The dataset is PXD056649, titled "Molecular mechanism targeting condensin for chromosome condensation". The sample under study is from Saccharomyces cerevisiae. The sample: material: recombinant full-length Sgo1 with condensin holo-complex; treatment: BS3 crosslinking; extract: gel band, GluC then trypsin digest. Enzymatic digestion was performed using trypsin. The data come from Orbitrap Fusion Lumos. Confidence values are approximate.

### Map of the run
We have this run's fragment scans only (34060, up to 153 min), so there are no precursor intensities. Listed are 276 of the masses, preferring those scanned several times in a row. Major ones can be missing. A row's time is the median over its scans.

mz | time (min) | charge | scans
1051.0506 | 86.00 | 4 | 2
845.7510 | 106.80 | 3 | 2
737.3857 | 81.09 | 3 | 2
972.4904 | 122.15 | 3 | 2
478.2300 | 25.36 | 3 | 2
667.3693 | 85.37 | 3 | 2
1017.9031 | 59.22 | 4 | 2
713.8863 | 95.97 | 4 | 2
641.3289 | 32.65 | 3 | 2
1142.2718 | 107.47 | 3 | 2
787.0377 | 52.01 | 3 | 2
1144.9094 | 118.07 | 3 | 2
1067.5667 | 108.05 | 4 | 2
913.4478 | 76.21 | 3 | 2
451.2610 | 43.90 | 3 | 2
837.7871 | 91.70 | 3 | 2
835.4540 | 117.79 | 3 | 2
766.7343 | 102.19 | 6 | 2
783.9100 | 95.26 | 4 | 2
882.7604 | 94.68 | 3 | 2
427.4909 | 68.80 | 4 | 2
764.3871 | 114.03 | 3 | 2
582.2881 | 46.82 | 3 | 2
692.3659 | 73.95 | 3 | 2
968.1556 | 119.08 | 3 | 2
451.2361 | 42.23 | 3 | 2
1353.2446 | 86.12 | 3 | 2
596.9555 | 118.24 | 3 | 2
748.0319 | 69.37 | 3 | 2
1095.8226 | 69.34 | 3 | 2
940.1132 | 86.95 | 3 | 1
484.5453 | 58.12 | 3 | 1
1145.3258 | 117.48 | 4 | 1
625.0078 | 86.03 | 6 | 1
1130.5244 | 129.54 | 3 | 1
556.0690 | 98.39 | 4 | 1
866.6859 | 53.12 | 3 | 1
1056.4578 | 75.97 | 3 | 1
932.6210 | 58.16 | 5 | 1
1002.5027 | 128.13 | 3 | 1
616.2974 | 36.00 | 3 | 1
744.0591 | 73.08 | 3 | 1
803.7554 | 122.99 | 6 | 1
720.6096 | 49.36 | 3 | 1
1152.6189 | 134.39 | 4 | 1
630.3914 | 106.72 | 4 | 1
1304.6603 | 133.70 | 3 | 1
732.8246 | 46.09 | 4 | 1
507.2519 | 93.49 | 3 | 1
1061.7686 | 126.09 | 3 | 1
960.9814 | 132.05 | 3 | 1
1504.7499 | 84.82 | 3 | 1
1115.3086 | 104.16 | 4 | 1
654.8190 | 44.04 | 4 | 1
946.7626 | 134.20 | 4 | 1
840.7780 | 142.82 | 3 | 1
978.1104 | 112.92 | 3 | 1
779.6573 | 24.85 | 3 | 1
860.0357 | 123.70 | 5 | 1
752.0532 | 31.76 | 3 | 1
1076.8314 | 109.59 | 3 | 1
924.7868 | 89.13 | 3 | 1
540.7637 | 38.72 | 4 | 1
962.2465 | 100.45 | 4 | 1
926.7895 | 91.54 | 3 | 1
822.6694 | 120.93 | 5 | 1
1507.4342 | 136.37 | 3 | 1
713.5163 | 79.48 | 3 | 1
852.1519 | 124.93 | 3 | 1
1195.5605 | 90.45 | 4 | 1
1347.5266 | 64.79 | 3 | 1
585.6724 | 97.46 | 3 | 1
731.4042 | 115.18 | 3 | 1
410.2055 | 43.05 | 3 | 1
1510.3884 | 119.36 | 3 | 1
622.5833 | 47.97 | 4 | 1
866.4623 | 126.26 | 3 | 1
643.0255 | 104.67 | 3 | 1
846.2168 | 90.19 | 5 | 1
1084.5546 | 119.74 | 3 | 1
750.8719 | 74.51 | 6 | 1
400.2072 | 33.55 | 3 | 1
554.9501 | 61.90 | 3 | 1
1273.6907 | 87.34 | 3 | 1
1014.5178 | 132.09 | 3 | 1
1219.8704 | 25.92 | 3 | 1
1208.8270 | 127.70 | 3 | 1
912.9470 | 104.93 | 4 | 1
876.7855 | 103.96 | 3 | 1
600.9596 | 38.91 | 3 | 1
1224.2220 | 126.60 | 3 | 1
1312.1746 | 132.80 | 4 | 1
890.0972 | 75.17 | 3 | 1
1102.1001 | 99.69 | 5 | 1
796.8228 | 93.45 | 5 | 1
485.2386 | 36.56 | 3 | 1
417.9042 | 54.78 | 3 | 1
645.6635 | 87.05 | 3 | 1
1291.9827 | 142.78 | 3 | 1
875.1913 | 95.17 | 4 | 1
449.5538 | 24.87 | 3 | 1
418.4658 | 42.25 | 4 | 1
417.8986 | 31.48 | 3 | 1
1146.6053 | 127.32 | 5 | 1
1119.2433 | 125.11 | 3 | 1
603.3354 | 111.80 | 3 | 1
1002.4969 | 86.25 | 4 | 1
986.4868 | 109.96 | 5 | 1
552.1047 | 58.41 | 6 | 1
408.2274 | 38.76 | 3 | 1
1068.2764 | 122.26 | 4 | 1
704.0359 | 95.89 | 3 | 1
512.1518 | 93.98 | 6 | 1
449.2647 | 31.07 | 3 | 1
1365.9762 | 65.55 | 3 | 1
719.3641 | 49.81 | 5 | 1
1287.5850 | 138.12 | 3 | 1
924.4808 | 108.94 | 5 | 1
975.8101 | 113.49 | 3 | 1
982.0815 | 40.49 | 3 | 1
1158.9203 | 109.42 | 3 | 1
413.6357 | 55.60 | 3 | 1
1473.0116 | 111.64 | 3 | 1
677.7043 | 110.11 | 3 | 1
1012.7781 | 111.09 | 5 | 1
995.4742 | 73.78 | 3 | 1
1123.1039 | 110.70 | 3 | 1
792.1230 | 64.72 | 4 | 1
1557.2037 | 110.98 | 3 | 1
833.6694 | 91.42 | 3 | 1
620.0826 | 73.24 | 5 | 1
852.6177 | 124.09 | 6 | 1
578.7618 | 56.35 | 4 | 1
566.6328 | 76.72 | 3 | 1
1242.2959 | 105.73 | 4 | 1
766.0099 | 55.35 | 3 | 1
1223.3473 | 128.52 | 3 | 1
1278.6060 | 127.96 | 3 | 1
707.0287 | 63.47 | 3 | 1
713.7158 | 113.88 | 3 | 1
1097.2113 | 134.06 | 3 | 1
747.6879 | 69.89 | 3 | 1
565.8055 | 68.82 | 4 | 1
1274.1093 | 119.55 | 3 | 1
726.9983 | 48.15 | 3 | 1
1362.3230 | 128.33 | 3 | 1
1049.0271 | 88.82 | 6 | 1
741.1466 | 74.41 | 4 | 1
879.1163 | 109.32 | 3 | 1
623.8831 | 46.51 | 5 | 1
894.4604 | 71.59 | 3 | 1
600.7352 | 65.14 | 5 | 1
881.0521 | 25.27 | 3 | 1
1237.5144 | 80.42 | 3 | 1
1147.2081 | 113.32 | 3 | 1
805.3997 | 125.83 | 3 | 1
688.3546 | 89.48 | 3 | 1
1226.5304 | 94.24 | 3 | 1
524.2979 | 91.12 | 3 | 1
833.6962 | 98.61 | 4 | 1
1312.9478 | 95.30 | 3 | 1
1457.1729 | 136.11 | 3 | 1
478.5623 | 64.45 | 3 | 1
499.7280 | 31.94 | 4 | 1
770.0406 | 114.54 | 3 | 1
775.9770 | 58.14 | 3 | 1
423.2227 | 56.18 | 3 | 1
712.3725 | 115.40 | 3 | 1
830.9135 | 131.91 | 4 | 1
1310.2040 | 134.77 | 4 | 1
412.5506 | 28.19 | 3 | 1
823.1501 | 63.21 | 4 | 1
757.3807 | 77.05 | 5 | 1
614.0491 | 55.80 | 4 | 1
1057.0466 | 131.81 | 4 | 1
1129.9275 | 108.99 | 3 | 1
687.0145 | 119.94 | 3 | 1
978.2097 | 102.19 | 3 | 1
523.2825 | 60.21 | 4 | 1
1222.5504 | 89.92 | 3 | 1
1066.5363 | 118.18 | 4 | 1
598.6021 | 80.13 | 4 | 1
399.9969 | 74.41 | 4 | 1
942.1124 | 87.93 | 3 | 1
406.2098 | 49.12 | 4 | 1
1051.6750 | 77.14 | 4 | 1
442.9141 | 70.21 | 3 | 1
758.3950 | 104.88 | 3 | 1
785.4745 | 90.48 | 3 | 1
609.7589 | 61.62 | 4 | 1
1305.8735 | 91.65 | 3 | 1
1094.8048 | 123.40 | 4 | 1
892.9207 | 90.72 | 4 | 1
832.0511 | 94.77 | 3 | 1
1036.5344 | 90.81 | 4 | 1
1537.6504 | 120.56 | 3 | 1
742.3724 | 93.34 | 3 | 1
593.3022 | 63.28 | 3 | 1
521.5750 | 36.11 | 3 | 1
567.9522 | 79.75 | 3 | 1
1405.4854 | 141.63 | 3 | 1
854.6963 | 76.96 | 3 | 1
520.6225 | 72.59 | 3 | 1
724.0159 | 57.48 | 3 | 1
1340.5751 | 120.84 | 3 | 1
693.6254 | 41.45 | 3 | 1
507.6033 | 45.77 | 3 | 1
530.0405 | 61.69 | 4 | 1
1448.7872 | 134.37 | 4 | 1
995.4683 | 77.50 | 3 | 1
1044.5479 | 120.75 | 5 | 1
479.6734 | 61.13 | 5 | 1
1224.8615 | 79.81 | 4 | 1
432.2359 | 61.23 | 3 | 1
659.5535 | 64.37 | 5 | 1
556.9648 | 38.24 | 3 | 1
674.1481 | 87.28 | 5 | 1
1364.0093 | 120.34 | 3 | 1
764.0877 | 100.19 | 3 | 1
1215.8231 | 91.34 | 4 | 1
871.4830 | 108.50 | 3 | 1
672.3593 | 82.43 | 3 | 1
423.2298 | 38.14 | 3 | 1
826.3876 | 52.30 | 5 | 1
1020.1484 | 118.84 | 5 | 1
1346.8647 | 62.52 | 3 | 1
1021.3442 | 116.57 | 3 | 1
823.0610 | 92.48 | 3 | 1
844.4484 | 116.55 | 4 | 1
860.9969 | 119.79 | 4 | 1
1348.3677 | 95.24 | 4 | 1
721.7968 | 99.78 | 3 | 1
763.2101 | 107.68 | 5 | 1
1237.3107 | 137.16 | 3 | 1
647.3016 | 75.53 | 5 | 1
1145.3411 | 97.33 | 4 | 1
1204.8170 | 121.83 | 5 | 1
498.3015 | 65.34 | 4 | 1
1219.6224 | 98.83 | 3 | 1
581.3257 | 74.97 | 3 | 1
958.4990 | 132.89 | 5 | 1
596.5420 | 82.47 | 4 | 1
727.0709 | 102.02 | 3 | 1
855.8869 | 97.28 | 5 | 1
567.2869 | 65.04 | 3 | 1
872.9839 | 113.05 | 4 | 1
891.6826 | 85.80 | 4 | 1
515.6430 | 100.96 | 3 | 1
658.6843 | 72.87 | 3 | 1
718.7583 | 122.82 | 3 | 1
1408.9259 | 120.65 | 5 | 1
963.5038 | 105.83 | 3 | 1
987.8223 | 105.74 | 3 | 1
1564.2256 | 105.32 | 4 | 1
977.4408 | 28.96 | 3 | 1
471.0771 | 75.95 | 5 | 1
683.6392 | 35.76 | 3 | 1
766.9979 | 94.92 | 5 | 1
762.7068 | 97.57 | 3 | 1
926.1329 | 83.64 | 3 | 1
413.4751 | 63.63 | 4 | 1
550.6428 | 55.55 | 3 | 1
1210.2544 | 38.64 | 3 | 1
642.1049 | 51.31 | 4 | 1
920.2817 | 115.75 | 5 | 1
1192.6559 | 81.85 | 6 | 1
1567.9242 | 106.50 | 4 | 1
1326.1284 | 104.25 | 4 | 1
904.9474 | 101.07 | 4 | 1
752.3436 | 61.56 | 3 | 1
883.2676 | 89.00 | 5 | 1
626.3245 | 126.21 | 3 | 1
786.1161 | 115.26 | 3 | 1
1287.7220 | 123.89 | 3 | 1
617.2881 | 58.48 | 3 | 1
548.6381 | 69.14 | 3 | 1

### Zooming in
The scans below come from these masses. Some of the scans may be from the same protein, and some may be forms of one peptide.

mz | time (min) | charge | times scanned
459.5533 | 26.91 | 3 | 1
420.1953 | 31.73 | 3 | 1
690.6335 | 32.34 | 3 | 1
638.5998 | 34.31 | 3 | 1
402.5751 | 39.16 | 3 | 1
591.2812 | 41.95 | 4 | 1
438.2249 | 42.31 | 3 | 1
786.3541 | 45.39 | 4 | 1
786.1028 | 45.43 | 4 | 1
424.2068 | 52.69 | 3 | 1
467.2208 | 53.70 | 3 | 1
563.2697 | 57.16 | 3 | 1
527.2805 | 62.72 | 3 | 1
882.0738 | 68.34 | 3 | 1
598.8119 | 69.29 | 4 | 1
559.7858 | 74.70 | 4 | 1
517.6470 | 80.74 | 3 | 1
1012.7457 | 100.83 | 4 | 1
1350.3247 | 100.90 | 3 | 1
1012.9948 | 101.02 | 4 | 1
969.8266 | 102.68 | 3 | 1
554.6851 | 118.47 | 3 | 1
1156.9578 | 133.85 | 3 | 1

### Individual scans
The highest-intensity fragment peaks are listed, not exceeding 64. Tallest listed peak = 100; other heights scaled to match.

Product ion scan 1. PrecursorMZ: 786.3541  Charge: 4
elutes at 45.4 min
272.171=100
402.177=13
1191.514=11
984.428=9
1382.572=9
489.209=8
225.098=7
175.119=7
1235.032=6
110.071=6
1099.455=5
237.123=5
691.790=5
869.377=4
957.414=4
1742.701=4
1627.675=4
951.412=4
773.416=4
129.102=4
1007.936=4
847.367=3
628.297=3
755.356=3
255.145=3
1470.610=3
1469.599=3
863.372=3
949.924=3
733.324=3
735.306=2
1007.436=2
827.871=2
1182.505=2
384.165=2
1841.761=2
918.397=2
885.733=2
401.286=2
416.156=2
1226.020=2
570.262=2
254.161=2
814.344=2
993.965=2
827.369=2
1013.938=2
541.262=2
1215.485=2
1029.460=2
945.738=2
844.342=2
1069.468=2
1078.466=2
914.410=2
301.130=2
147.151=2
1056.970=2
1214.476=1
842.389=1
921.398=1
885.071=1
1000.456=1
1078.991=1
Assignment: TYHSPEEGKVDGTSPADDHNYGGSRPDPR with an M+1 precursor (very likely)
From: MAP-homologous protein 1 (MHP1, P43638)
Ions assigned:
272.171 y(2)
402.177 b(3)
489.209 b(4)
225.098 internal-HS
175.119 y(1)
110.071 imm(H)
237.123 a(2)
957.414 b(27)^3
1007.936 y(19)^2 13C
628.297 y(11)^2
255.145 y(2)-17
949.924 y(18)^2
1007.436 y(19)^2
827.871 y(15)^2 13C
384.165 b(3)-18
254.161 y(2)-18
827.369 y(15)^2
541.262 internal-PEEGK
1029.460 b(9)
844.342 b(7)
1069.468 b(20)^2
301.130 internal-YH
1056.970 y(20)^2
885.071 y(25)^3

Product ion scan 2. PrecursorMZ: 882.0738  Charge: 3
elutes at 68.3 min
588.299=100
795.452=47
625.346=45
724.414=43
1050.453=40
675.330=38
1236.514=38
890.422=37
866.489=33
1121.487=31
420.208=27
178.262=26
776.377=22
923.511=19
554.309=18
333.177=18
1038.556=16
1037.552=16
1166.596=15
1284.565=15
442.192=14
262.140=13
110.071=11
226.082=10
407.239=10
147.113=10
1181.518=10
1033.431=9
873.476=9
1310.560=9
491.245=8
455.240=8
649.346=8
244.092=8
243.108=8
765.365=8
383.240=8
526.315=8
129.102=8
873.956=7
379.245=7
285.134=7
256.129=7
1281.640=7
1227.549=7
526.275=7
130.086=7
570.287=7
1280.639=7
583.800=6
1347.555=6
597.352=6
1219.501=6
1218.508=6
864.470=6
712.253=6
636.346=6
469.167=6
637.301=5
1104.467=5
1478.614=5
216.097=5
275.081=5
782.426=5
Assignment: VGIHFAVAAGNENQDAC[Carbamidomethyl]NTSPASADK (near certain)
From: Cerevisin (PRB1, P09232)
Ions assigned:
588.299 y(6)
795.452 b(8)
625.346 b(6)
724.414 b(7)
1050.453 y(10)
675.330 y(7)
1236.514 y(12)
890.422 y(9)
866.489 b(9)
1121.487 y(11)
420.208 y(4)
776.377 y(8)
923.511 b(10)
554.309 b(5)
333.177 y(3)
1038.556 b(11) 13C
1037.552 b(11)
1166.596 b(12)
442.192 internal-PASAD
262.140 y(2)
110.071 imm(H)
226.082 internal-NE-18
407.239 b(4)
147.113 y(1)
1033.431 y(10)-17
491.245 y(5)
455.240 internal-GIHF
244.092 internal-NE
243.108 internal-NQ
526.315 a(5)
129.102 a(2)
379.245 a(4)
285.134 internal-HF
256.129 internal-SPA
1281.640 b(13) 13C
130.086 y(1)-17
570.287 y(6)-18
1280.639 b(13)
583.800 b(12)^2
1347.555 y(13)-17
597.352 a(6)
1219.501 y(12)-18 13C
1218.508 y(12)-18
1104.467 y(11)-17
1478.614 y(14)
216.097 internal-NT
275.081 internal-C[Carbamidomethyl]N

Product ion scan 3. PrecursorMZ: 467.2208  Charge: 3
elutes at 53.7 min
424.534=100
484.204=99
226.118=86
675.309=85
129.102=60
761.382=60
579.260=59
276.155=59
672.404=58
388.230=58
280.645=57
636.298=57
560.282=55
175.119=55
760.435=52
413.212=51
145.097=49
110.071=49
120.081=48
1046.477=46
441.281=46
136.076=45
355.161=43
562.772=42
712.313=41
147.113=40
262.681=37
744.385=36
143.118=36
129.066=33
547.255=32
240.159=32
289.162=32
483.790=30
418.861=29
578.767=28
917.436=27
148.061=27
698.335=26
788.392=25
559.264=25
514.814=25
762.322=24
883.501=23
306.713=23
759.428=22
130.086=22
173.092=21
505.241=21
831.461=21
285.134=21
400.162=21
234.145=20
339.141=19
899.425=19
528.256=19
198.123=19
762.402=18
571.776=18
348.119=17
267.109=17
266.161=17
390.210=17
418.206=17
Assignment: GAPQEEIDFHKE (near certain)
From: Cerevisin (PRB1, P09232)
Ions assigned:
424.534 y(10)^3
484.204 internal-PQEE
226.118 b(3)
675.309 y(5)
579.260 y(9)-17^2
276.155 y(2)
280.645 y(4)^2
636.298 y(10)^2
560.282 y(4)
413.212 y(3)
110.071 imm(H)
120.081 imm(F)
1046.477 y(8)
355.161 internal-PQE
712.313 internal-PQEEID
129.066 b(2)
578.767 y(9)-18^2
917.436 y(7)
148.061 y(1)
788.392 y(6)
400.162 internal-DFH
899.425 y(7)-18
528.256 internal-DFHK
198.123 a(3)

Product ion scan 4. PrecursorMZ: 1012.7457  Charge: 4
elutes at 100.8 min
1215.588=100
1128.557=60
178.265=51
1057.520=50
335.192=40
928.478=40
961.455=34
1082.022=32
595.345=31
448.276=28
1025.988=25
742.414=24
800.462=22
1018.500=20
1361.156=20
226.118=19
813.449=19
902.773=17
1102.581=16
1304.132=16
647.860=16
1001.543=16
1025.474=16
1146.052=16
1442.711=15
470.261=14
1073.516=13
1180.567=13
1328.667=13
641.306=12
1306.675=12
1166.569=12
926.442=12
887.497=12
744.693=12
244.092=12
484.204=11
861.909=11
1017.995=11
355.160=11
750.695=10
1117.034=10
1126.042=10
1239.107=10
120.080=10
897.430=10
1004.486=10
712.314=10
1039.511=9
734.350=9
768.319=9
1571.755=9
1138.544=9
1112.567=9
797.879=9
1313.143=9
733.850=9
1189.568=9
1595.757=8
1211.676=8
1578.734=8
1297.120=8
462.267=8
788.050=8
Assignment: GAPQEEIDFHKENVQQAQLQSVENLSAEDAFFISTK (near certain)
From: Cerevisin (PRB1, P09232)
Ions assigned:
1215.588 y(11)
1128.557 y(10)
1057.520 y(9)
335.192 y(3)
928.478 y(8)
961.455 b(17)^2
1082.022 b(19)^2
595.345 y(5)
448.276 y(4)
742.414 y(6)
226.118 b(3)
813.449 y(7)
1025.474 b(18)^2
1146.052 b(20)^2
1442.711 y(13)
1073.516 b(19)-17^2
1180.567 b(21)-18^2
1328.667 y(12)
641.306 b(17)^3
244.092 internal-EN
484.204 internal-PQEE
861.909 b(15)^2
355.160 internal-PQE
1239.107 b(22)^2
120.080 imm(F)
712.314 internal-PQEEID
1039.511 y(9)-18
1571.755 y(14)
797.879 b(14)^2
1189.568 b(21)^2

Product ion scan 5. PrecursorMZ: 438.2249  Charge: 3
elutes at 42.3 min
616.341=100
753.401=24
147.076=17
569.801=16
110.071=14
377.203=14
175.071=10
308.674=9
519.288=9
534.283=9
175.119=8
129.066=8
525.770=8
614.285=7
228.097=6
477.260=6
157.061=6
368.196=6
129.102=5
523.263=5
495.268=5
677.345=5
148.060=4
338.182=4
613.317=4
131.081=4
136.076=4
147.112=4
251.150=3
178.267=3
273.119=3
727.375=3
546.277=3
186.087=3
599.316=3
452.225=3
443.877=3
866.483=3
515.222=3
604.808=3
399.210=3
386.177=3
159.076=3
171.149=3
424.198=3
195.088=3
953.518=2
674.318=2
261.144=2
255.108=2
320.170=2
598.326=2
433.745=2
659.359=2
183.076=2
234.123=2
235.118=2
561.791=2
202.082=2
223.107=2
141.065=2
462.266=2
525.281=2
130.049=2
Assignment: SSANSLHPGSSLR (near certain)
From: Chromatin modification-related protein EAF3 (EAF3, Q12432)
Ions assigned:
616.341 y(6)
753.401 y(7)
147.076 a(2)
569.801 y(11)^2
110.071 imm(H)
377.203 y(7)^2
175.071 b(2)
308.674 y(6)^2
519.288 y(5)
534.283 y(10)^2
175.119 y(1)
525.770 y(10)-17^2
228.097 b(3)-18
477.260 y(9)^2
157.061 b(2)-18
368.196 y(7)-18^2
338.182 internal-SLH
613.317 y(12)^2
131.081 internal-SA-28
251.150 internal-LH
273.119 internal-SAN
186.087 internal-AN
599.316 y(6)-17
452.225 internal-NSLH
866.483 y(8)
604.808 y(12)-17^2
159.076 internal-SA
953.518 y(9)
255.108 internal-SAN-18
320.170 internal-SLH-18
598.326 y(6)-18
433.745 y(8)^2
235.118 internal-HP
202.082 internal-NS
141.065 internal-SA-18
462.266 y(4)
525.281 y(10)-18^2

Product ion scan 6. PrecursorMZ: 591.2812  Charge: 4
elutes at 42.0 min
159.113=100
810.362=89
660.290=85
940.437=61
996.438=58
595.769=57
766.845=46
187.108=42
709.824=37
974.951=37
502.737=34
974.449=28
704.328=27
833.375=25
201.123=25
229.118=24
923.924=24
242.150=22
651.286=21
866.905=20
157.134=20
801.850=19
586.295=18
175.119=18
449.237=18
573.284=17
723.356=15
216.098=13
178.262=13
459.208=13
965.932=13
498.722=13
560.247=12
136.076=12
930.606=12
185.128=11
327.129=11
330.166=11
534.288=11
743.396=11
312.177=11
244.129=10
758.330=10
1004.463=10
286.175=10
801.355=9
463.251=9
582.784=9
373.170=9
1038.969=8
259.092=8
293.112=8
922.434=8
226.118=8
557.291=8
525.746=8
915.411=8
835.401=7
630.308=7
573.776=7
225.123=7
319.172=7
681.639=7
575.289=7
Assignment: SVVETNLSNVEADSGHHHHHR (near certain)
From: MAP-homologous protein 1 (MHP1, P43638)
Ions assigned:
159.113 a(2)
810.362 y(14)^2
660.290 y(11)^2
595.769 y(10)^2
766.845 y(13)^2
187.108 b(2)
709.824 y(12)^2
974.951 y(17)^2 13C
502.737 y(8)^2
974.449 y(17)^2
201.123 internal-LS
229.118 internal-VE
923.924 y(16)^2
651.286 y(11)-18^2
866.905 y(15)^2
801.850 y(14)-17^2
586.295 y(4)
175.119 y(1)
449.237 y(3)
723.356 y(5)
216.098 internal-TN
965.932 y(17)-17^2
560.247 y(9)^2
330.166 internal-VET
743.396 b(7)
312.177 y(2)
758.330 y(13)-17^2
1004.463 y(8)
286.175 b(3)
801.355 y(14)-18^2
1038.969 y(18)^2
915.411 y(16)-17^2
630.308 b(6)
225.123 y(3)^2

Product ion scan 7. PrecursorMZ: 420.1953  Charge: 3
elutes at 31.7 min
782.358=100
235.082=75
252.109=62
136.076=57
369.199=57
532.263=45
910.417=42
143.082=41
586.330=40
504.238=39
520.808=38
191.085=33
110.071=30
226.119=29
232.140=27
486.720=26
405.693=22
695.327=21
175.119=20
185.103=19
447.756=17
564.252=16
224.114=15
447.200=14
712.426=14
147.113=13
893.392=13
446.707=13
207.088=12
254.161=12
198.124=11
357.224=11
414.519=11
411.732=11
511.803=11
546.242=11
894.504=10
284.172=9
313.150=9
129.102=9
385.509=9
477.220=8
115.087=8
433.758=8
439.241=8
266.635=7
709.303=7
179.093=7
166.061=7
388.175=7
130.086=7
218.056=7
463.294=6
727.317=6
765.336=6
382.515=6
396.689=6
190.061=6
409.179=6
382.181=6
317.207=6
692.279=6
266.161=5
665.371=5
Assignment: NHPQSYYHGR (near certain)
From: MAP-homologous protein 1 (MHP1, P43638)
Ions assigned:
782.358 y(6)
235.082 b(2)-17
252.109 b(2)
136.076 imm(Y)
369.199 y(3)
532.263 y(4)
910.417 y(7)
504.238 y(8)^2
110.071 imm(H)
226.119 internal-PQ
232.140 y(2)
695.327 y(5)
175.119 y(1)
185.103 y(3)^2
564.252 b(5)
224.114 a(2)
447.200 y(7)-17^2
893.392 y(7)-17
446.707 y(7)-18^2
198.124 internal-PQ-28
414.519 parent-17^3
546.242 b(5)-18
313.150 internal-PQS
477.220 b(4)
266.635 y(4)^2
709.303 b(6)-18
727.317 b(6)
765.336 y(6)-17
382.515 y(9)^3 13C
382.181 y(9)^3

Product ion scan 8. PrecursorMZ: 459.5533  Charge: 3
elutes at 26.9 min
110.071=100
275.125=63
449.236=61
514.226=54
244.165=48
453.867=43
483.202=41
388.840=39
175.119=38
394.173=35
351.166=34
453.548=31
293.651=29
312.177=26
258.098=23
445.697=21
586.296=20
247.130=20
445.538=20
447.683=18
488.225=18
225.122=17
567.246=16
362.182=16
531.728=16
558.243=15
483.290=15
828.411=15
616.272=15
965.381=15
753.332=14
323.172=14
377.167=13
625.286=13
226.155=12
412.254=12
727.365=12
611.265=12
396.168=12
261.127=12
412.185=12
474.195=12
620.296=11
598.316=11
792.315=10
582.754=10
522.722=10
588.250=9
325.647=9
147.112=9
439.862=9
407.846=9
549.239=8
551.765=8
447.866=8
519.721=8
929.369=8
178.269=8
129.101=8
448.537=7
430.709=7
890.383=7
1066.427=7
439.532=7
Assignment: HHHHTEDAPAPK (near certain)
From: MAP-homologous protein 1 (MHP1, P43638)
Ions assigned:
110.071 imm(H)
275.125 b(2)
244.165 y(2)
483.202 b(8)^2
394.173 b(3)-18
453.548 parent-18^3
247.130 a(2)
447.683 b(7)^2
567.246 b(10)^2
531.728 b(9)^2
558.243 b(10)-18^2
483.290 y(5)
828.411 y(8)
965.381 b(8)
226.155 y(2)-18
412.254 y(4)
727.365 y(7)
412.185 b(3)
474.195 b(8)-18^2
620.296 y(11)^2
598.316 y(6)
522.722 b(9)-18^2
325.647 b(5)^2
147.112 y(1)
549.239 b(4)
551.765 y(10)^2
129.101 y(1)-18

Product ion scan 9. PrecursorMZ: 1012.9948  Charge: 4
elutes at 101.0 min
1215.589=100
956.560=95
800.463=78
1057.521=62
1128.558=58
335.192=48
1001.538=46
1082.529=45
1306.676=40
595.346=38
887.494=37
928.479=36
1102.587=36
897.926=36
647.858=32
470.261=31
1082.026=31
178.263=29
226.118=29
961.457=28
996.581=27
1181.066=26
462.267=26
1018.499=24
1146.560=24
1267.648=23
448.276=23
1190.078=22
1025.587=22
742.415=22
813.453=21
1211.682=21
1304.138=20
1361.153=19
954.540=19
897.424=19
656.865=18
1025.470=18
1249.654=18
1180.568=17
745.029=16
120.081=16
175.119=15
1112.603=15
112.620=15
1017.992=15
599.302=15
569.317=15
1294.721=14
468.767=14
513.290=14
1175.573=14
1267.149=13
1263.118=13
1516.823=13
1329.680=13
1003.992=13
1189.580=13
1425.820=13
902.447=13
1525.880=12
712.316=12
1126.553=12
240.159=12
Assignment: GAPQEEIDFHKENVQQAQLQSVENLSAEDAFFISTK with an M+1 precursor (likely)
From: Cerevisin (PRB1, P09232), if the peptide is right
Ions assigned:
1215.589 y(11)
1057.521 y(9)
1128.558 y(10)
335.192 y(3)
1082.529 b(19)^2 13C
595.346 y(5)
928.479 y(8)
1082.026 b(19)^2
226.118 b(3)
961.457 b(17)^2
1181.066 b(21)-17^2
448.276 y(4)
1190.078 b(21)^2 13C
742.415 y(6)
813.453 y(7)
1180.568 b(21)-18^2
120.081 imm(F)
1189.580 b(21)^2
712.316 internal-PQEEID

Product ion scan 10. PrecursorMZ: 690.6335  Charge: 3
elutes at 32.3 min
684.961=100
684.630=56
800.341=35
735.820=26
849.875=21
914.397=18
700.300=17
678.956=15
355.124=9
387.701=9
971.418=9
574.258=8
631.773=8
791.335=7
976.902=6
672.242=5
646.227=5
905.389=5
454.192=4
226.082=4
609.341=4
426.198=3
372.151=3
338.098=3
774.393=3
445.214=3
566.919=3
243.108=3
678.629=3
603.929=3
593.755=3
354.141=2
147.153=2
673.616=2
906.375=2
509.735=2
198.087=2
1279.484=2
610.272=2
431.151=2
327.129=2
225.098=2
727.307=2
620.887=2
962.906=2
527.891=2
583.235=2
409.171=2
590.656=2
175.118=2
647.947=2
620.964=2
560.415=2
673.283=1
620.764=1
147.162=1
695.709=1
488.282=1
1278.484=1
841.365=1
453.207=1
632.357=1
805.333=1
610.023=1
Assignment: QNEVEAHDEEDNNSQRR (near certain)
From: MAP-homologous protein 1 (MHP1, P43638)
Ions assigned:
684.961 parent-17^3
684.630 parent-18^3
800.341 y(13)^2
735.820 y(12)^2
849.875 y(14)^2
914.397 y(15)^2
700.300 y(11)^2
355.124 b(3)-17
387.701 y(6)^2
971.418 y(16)^2
574.258 y(9)^2
631.773 y(10)^2
791.335 b(7)-17
454.192 b(4)-17
226.082 b(2)-17
372.151 b(3)
774.393 y(6)
445.214 y(7)^2
566.919 y(14)^3
243.108 b(2)
354.141 b(3)-18
509.735 y(8)^2
431.151 internal-DNNS
225.098 b(2)-18
727.307 y(12)-17^2
962.906 y(16)-17^2
583.235 b(5)-17
175.118 y(1)
647.947 y(16)^3
1278.484 b(11)-18
841.365 y(14)-17^2
453.207 b(4)-18

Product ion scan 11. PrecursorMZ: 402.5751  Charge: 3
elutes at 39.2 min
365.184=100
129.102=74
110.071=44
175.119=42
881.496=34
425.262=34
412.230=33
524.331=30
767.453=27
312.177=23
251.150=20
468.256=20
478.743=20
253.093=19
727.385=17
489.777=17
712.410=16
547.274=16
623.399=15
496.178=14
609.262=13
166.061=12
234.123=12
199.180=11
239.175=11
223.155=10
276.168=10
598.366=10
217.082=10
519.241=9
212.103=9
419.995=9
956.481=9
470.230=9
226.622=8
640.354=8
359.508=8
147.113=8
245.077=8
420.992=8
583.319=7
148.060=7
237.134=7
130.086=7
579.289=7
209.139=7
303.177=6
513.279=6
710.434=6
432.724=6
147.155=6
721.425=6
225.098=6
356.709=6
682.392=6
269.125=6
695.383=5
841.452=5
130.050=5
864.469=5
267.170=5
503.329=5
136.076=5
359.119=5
Assignment: VKPNGSVVIHR (near certain)
From: MAP-homologous protein 1 (MHP1, P43638)
Ions assigned:
110.071 imm(H)
175.119 y(1)
881.496 y(8)
425.262 y(3)
524.331 y(4)
767.453 y(7)
312.177 y(2)
489.777 y(9)^2
623.399 y(5)
583.319 b(6)
710.434 y(6)
682.392 b(7)
269.125 internal-PNG
864.469 y(8)-17

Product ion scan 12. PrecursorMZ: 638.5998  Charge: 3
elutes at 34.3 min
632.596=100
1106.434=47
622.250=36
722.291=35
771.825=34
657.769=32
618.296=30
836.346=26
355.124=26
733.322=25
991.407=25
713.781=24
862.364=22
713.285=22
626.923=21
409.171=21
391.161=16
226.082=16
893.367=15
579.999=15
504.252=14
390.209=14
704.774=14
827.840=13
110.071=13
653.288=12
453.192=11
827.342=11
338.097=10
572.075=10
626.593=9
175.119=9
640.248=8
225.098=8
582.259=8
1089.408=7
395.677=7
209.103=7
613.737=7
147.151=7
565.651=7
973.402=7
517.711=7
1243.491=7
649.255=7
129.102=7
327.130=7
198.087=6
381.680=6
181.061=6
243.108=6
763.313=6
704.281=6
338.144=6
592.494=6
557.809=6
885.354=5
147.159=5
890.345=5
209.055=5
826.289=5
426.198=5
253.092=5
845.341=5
Compared with scan 10, the neutral mass is about 156.10 Da lighter. Recurring here: scan 10's b(2) and y(1). Shifted by that mass, divided by the ion's charge: scan 10's y(6) to 618.296 (y(5) here), y(11)^2 to 622.250 (y(10)^2 here), y(12)^2 to 657.769 (y(11)^2 here), y(13)^2 to 722.291 (y(12)^2 here), y(14)^2 to 771.825 (y(13)^2 here).
Assignment: QNEVEAHDEEDNNSQR (near certain)
From: MAP-homologous protein 1 (MHP1, P43638)
Ions assigned:
632.596 parent-18^3
1106.434 y(9)
622.250 y(10)^2
722.291 y(12)^2
771.825 y(13)^2
657.769 y(11)^2
618.296 y(5)
836.346 y(14)^2
355.124 b(3)-17
733.322 y(6)
991.407 y(8)
713.781 y(12)-17^2
862.364 y(7)
713.285 y(12)-18^2
226.082 b(2)-17
893.367 y(15)^2
504.252 y(4)
390.209 y(3)
827.840 y(14)-17^2
110.071 imm(H)
653.288 b(6)-18
453.192 b(8)-18^2
827.342 y(14)-18^2
175.119 y(1)
225.098 b(2)-18
1089.408 y(9)-17
395.677 b(7)-18^2
209.103 internal-AH
613.737 y(10)-17^2
973.402 y(8)-18
517.711 b(9)-18^2
1243.491 y(10)
649.255 y(11)-17^2
243.108 b(2)
763.313 y(13)-17^2
338.144 internal-EAH
253.092 internal-HD
845.341 y(7)-17

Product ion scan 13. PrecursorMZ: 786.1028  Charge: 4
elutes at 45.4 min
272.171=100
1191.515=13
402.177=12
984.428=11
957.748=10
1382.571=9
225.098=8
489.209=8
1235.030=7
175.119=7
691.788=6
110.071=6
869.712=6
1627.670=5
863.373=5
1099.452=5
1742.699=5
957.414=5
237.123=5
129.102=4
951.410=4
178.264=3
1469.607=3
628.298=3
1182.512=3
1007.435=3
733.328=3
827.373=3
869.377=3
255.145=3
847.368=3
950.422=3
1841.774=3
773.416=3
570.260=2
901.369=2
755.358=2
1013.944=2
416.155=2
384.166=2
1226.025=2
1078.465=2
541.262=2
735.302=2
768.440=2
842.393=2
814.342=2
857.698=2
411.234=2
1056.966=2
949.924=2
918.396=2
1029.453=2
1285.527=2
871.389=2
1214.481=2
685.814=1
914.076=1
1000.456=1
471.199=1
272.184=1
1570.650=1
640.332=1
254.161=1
Assignment: TYHSPEEGKVDGTSPADDHNYGGSRPDPR (very likely)
From: MAP-homologous protein 1 (MHP1, P43638)
Ions assigned:
272.171 y(2)
402.177 b(3)
957.748 b(27)^3 13C
225.098 internal-HS
489.209 b(4)
175.119 y(1)
110.071 imm(H)
957.414 b(27)^3
237.123 a(2)
628.298 y(11)^2
1007.435 y(19)^2
827.373 y(15)^2
255.145 y(2)-17
950.422 y(18)^2 13C
901.369 b(8)
384.166 b(3)-18
541.262 internal-PEEGK
1056.966 y(20)^2
949.924 y(18)^2
685.814 y(12)^2
914.076 y(26)^3
471.199 b(4)-18
640.332 internal-PEEGKV
254.161 y(2)-18

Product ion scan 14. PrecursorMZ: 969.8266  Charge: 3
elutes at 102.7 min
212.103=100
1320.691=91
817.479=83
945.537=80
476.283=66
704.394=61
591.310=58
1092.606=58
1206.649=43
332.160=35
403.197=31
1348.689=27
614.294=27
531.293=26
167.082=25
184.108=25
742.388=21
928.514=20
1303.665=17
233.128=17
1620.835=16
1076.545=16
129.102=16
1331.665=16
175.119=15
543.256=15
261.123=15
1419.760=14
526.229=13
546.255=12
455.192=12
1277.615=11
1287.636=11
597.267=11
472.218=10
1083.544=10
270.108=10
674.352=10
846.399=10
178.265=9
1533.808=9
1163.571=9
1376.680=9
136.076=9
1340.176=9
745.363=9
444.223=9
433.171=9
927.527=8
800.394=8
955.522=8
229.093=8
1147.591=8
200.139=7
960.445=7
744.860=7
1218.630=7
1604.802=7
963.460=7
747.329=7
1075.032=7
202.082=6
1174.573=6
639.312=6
Assignment: PNPYAAKPGDYLSNVNNFQLIDSTLR (near certain)
From: Homocitrate synthase, cytosolic isozyme (LYS20, P48570)
Ions assigned:
212.103 b(2)
1320.691 y(11)
817.479 y(7)
945.537 y(8)
476.283 y(4)
704.394 y(6)
591.310 y(5)
1092.606 y(9)
1206.649 y(10)
332.160 internal-PYA
403.197 internal-PYAA
1348.689 y(24)^2
614.294 b(6)
531.293 internal-PYAAK
184.108 a(2)
742.388 b(7)
928.514 y(8)-17
1303.665 y(11)-17
233.128 internal-PY-28
1620.835 y(14)
175.119 y(1)
543.256 b(5)
261.123 internal-PY
1419.760 y(12)
526.229 b(5)-17
546.255 internal-PGDYL
455.192 b(4)-17
1287.636 b(12)
597.267 b(6)-17
472.218 b(4)
1083.544 y(19)^2
270.108 internal-PGD
1533.808 y(13)
136.076 imm(Y)
1340.176 y(24)-17^2
745.363 b(14)^2 13C
444.223 a(4)
433.171 internal-PGDY
927.527 y(8)-18
229.093 internal-NN
1147.591 y(20)^2
200.139 internal-AK
744.860 b(14)^2
1218.630 y(22)^2
1075.032 y(19)-17^2
202.082 internal-SN

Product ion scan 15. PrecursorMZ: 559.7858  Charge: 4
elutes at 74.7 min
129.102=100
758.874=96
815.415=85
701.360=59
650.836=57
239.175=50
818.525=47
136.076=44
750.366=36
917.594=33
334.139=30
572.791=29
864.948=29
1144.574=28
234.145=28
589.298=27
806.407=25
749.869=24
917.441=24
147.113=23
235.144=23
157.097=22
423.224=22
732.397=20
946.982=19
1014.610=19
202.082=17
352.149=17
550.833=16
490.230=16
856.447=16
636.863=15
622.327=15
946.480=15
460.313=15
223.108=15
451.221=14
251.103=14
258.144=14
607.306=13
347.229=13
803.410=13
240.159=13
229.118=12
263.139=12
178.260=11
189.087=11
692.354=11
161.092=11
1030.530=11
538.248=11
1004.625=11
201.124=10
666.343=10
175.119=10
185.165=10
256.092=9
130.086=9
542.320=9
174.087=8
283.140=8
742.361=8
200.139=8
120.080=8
Assignment: GVTSYVIDTGVNINHKDFEK (near certain)
From: Cerevisin (PRB1, P09232)
Ions assigned:
129.102 a(2)
758.874 y(13)^2
815.415 y(14)^2
701.360 y(12)^2
650.836 y(11)^2
136.076 imm(Y)
750.366 y(13)-17^2
334.139 internal-TSY-18
572.791 y(9)^2
864.948 y(15)^2
1144.574 y(9)
589.298 b(6)-18
806.407 y(14)-18^2
749.869 y(13)-18^2
917.441 y(7)
147.113 y(1)
235.144 internal-YV-28
157.097 b(2)
423.224 y(3)
946.982 y(16)^2 13C
352.149 internal-TSY
490.230 b(5)-18
622.327 y(10)^2
946.480 y(16)^2
223.108 internal-SY-28
451.221 internal-VTSY
251.103 internal-SY
258.144 b(3)
607.306 b(6)
803.410 y(6)
229.118 internal-ID
263.139 internal-YV
189.087 internal-TS
692.354 y(12)-18^2
161.092 internal-TS-28
1030.530 y(8)
538.248 y(4)
201.124 internal-VT
666.343 y(5)
130.086 y(1)-17
120.080 imm(F)

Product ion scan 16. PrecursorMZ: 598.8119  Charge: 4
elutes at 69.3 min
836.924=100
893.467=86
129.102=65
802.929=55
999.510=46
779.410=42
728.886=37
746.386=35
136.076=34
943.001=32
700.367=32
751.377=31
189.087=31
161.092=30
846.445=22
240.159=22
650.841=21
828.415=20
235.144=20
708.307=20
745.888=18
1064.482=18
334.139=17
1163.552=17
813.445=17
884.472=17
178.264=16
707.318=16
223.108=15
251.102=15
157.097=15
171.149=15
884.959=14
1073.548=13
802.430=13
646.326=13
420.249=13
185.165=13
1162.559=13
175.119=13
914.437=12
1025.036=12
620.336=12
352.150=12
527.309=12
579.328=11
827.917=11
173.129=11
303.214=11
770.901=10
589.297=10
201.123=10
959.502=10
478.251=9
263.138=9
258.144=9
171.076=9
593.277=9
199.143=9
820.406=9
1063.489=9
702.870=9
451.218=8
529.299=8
Against scan 15, this peptide measures about 156.10 Da heavier. Shared peaks include that scan's b(2) and b(3). Shifted by that mass, divided by the ion's charge: scan 15's y(1) to 303.214 (y(2) here), y(3) to 579.328 (y(4) here), y(6) to 959.502 (y(7) here), y(7) to 1073.548 (y(8) here), y(9)^2 to 650.841 (y(10)^2 here).
Assignment: GVTSYVIDTGVNINHKDFEKR (near certain)
From: Cerevisin (PRB1, P09232)
Ions assigned:
836.924 y(14)^2
893.467 y(15)^2
129.102 a(2)
779.410 y(13)^2
728.886 y(12)^2
136.076 imm(Y)
943.001 y(16)^2
650.841 y(10)^2
828.415 y(14)-17^2
235.144 internal-YV-28
334.139 internal-TSY-18
223.108 internal-SY-28
251.102 internal-SY
157.097 b(2)
884.959 y(15)-17^2
1073.548 y(8)
175.119 y(1)
352.150 internal-TSY
579.328 y(4)
827.917 y(14)-18^2
173.129 internal-VT-28
303.214 y(2)
770.901 y(13)-17^2
589.297 b(6)-18
201.123 internal-VT
959.502 y(7)
263.138 internal-YV
258.144 b(3)
451.218 internal-VTSY
Looks chimeric with: TSLSIKVENLNDTTEK (3+, m/z 597.98): b(2) 189.087, y(4) 478.251, y(5) 593.277, y(6) 707.318, y(7) 820.406, y(9) 1063.489, y(10) 1162.559

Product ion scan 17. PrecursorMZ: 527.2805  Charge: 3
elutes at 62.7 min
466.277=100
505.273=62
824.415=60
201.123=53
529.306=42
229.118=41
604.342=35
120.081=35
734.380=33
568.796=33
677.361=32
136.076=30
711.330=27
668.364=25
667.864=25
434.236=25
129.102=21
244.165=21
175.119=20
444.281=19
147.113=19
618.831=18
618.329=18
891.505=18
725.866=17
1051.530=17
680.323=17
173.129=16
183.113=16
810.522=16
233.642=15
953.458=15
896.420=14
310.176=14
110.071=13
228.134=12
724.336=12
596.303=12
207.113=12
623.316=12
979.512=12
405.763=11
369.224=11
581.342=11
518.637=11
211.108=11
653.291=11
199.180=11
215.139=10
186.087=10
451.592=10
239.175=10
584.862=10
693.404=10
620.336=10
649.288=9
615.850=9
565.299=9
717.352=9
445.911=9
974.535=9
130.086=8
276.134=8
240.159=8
Assignment: ANAGSTSVPTNIPPPR with an M+1 precursor (very likely)
From: MAP-homologous protein 1 (MHP1, P43638)
Ions assigned:
466.277 y(4)
175.119 y(1)
891.505 y(8)
233.642 y(4)^2
369.224 y(3)
186.087 b(2)
693.404 y(6)

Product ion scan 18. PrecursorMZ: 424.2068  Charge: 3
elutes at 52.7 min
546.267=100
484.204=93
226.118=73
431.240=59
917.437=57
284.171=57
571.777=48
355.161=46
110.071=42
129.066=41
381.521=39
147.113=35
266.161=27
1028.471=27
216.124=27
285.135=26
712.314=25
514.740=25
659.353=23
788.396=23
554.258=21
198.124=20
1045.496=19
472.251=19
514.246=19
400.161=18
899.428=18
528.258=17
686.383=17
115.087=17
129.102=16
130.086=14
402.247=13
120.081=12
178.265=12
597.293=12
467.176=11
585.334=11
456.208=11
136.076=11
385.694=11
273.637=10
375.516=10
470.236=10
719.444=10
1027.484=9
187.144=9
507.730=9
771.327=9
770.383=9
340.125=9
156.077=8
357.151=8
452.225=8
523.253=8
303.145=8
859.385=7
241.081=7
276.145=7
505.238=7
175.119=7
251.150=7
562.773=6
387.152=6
Relative to scan 3, this peptide measures about 129.04 Da lighter. Shared peaks include that scan's b(2) and b(3). Shifted by that mass, divided by the ion's charge: that scan's y(2) to 147.113 (y(1) here), y(3) to 284.171 (y(2) here), y(4) to 431.240 (y(3) here), y(4)^2 to 216.124 (y(3)^2 here), y(5) to 546.267 (y(4) here).
Assignment: GAPQEEIDFHK (near certain)
From: Cerevisin (PRB1, P09232)
Ions assigned:
546.267 y(4)
484.204 internal-PQEE
226.118 b(3)
431.240 y(3)
917.437 y(7)
284.171 y(2)
571.777 y(9)^2
355.161 internal-PQE
110.071 imm(H)
129.066 b(2)
381.521 y(9)^3
147.113 y(1)
266.161 y(2)-18
1028.471 y(8)-17
216.124 y(3)^2
285.135 internal-FH
712.314 internal-PQEEID
514.740 y(8)-17^2
659.353 y(5)
788.396 y(6)
198.124 a(3)
1045.496 y(8)
514.246 y(8)-18^2
400.161 internal-DFH
899.428 y(7)-18
528.258 y(4)-18
129.102 y(1)-18
130.086 y(1)-17
120.081 imm(F)
385.694 y(6)-18^2
273.637 y(4)^2
1027.484 y(8)-18
770.383 y(6)-18
523.253 y(8)^2
562.773 y(9)-18^2
387.152 internal-QEE

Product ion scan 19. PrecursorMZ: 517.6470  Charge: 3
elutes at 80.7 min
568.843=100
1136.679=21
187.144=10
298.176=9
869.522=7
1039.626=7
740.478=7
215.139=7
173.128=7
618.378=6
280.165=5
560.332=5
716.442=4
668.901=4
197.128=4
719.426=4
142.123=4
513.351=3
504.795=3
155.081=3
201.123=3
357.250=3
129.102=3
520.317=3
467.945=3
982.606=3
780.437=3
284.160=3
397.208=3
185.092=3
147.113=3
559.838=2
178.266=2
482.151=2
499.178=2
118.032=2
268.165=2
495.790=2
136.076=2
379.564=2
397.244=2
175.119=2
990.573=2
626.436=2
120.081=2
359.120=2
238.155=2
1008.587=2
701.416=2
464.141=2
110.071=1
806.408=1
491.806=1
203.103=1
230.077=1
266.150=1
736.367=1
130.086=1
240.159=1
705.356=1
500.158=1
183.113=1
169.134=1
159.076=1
Assignment: ITTVPGLENIRPLK (near certain)
From: MAP-homologous protein 1 (MHP1, P43638)
Ions assigned:
568.843 y(10)^2
1136.679 y(10)
187.144 a(2)
298.176 b(3)-18
869.522 y(7)
1039.626 y(9)
740.478 y(6)
215.139 b(2)
173.128 internal-TV-28
618.378 y(11)^2
560.332 y(10)-17^2
668.901 y(12)^2
197.128 b(2)-18
719.426 y(13)^2
513.351 y(4)
155.081 internal-PG
201.123 internal-TV
357.250 y(3)
129.102 y(1)-18
520.317 y(9)^2
982.606 y(8)
397.208 internal-PGLE
185.092 internal-TT-18
147.113 y(1)
559.838 y(10)-18^2
268.165 internal-PGL
397.244 b(4)-18
626.436 y(5)
491.806 y(8)^2
203.103 internal-TT
130.086 y(1)-17
183.113 internal-TV-18

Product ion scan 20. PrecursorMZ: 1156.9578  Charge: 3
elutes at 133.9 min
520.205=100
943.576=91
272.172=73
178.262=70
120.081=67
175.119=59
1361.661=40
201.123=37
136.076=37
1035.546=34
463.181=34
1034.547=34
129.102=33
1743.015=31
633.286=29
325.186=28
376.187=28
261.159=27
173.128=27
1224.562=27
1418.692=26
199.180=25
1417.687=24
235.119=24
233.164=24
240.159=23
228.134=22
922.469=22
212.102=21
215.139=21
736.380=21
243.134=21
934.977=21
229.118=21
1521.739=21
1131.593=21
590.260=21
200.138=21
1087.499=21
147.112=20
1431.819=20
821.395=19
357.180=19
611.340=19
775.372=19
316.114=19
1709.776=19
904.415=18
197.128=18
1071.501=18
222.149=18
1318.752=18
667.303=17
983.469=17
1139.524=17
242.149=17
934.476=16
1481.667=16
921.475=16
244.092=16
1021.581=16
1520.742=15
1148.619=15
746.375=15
Assignment: FLDISNNPAIFPHC[Carbamidomethyl]VPTLIDFLPVFVNLVR with an M+1 precursor (toss-up)
From: MAP-homologous protein 1 (MHP1, P43638), if the peptide is right
Ions assigned:
943.576 y(8)
120.081 imm(F)
175.119 y(1)
1743.015 y(15)
376.187 b(3)
261.159 b(2)
233.164 a(2)
1318.752 y(11)

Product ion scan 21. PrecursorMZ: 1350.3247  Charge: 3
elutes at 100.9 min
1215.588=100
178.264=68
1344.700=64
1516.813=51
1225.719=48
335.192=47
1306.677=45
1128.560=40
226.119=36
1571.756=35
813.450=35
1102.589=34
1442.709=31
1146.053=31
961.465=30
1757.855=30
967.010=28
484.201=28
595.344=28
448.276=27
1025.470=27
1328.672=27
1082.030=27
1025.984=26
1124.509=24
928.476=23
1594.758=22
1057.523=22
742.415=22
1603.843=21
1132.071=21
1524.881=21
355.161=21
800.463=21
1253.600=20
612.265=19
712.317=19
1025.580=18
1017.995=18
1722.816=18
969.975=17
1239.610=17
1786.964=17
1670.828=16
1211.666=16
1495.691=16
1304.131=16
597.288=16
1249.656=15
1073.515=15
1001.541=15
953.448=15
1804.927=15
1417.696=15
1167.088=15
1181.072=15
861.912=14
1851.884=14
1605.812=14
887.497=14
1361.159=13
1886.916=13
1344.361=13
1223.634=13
Assignment: GAPQEEIDFHKENVQQAQLQSVENLSAEDAFFISTK with an M+1 precursor (very likely)
From: Cerevisin (PRB1, P09232)
Ions assigned:
1215.588 y(11)
335.192 y(3)
1128.560 y(10)
226.119 b(3)
1571.756 y(14)
813.450 y(7)
1442.709 y(13)
1146.053 b(20)^2
961.465 b(17)^2
1757.855 y(16)
484.201 internal-PQEE
595.344 y(5)
448.276 y(4)
1025.470 b(18)^2
1328.672 y(12)
1082.030 b(19)^2
1124.509 b(10)
928.476 y(8)
1594.758 b(14)
1057.523 y(9)
742.415 y(6)
355.161 internal-PQE
612.265 b(6)
712.317 internal-PQEEID
1722.816 b(15)
1670.828 y(15)
1495.691 b(13)
597.288 internal-PQEEI
1073.515 b(19)-17^2
1181.072 b(21)-17^2
861.912 b(15)^2

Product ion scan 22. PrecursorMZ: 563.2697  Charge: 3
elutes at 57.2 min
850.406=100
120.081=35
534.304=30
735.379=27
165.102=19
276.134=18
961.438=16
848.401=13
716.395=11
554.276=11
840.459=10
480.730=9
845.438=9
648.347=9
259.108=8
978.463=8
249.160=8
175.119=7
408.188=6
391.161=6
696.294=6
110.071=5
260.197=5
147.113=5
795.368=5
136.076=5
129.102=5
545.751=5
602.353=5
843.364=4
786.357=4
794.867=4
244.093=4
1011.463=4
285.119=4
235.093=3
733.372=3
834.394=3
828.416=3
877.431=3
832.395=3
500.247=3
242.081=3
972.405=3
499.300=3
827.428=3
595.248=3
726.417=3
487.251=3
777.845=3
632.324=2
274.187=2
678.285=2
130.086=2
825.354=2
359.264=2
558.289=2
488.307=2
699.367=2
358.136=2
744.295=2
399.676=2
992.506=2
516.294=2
Assignment: VNEHDTFENNEVLK (near certain)
From: MAP-homologous protein 1 (MHP1, P43638)
Ions assigned:
120.081 imm(F)
716.395 y(6)
845.438 y(7)
391.161 internal-FEN
696.294 b(6)
110.071 imm(H)
260.197 y(2)
147.113 y(1)
795.368 y(13)^2 13C
129.102 y(1)-18
602.353 y(5)
843.364 b(7)
786.357 y(13)-17^2
794.867 y(13)^2
828.416 y(7)-17
972.405 b(8)
827.428 y(7)-18
595.248 b(5)
678.285 b(6)-18
130.086 y(1)-17
825.354 b(7)-18
359.264 y(3)
488.307 y(4)
699.367 y(6)-17
358.136 internal-ENN
992.506 y(8)

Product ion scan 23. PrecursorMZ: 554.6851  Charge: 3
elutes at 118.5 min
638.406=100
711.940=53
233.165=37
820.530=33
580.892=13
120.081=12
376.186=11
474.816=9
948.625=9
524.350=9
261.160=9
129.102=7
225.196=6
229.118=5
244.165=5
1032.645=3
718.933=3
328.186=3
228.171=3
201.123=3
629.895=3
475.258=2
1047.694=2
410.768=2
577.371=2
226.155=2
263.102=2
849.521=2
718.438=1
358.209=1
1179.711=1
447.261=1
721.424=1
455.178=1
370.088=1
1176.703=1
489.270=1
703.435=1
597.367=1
Assignment: unidentified

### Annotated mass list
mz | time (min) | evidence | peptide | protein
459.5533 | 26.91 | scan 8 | HHHHTEDAPAPK | MHP1
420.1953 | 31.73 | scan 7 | NHPQSYYHGR | MHP1
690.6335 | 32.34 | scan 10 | QNEVEAHDEEDNNSQRR | MHP1
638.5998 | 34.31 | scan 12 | QNEVEAHDEEDNNSQR | MHP1
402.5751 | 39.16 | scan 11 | VKPNGSVVIHR | MHP1
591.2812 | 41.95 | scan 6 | SVVETNLSNVEADSGHHHHHR | MHP1
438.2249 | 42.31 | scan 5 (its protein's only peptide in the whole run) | SSANSLHPGSSLR | EAF3 (rests on one peptide)
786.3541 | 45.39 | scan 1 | TYHSPEEGKVDGTSPADDHNYGGSRPDPR with an M+1 precursor | MHP1
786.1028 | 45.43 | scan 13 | TYHSPEEGKVDGTSPADDHNYGGSRPDPR | MHP1
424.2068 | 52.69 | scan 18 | GAPQEEIDFHK | PRB1
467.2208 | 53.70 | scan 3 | GAPQEEIDFHKE | PRB1
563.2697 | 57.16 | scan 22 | VNEHDTFENNEVLK | MHP1
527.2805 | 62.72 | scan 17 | ANAGSTSVPTNIPPPR with an M+1 precursor | MHP1
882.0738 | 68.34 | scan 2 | VGIHFAVAAGNENQDAC[Carbamidomethyl]NTSPASADK | PRB1
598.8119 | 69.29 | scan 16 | GVTSYVIDTGVNINHKDFEKR | PRB1
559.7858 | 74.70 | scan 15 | GVTSYVIDTGVNINHKDFEK | PRB1
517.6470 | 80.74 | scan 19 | ITTVPGLENIRPLK | MHP1
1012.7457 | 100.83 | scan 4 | GAPQEEIDFHKENVQQAQLQSVENLSAEDAFFISTK | PRB1
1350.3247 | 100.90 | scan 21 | GAPQEEIDFHKENVQQAQLQSVENLSAEDAFFISTK with an M+1 precursor | PRB1
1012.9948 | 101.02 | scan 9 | GAPQEEIDFHKENVQQAQLQSVENLSAEDAFFISTK with an M+1 precursor (uncertain) | PRB1, if the peptide is right
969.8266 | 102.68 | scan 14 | PNPYAAKPGDYLSNVNNFQLIDSTLR | LYS20
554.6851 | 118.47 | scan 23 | not assigned | -
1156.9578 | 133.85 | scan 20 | FLDISNNPAIFPHC[Carbamidomethyl]VPTLIDFLPVFVNLVR with an M+1 precursor (uncertain) | MHP1, if the peptide is right

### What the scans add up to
- Scans 1, 6, 7, 8, 10, 11, 12, 13, 17, 19 and 22: 10 peptides of MAP-homologous protein 1 (MHP1, P43638). These scans cover residues 93-108, 113-145, 230-239, 242-270, 434-447, 476-486, 534-550 and 906-919 of its 1398 residues. Scan 20 may belong here too.
- Scans 2, 3, 4, 15, 16, 18 and 21: 6 peptides of Cerevisin (PRB1, P09232). These scans cover residues 190-225, 318-338 and 444-469 of its 635 residues. Scan 9 may belong here too.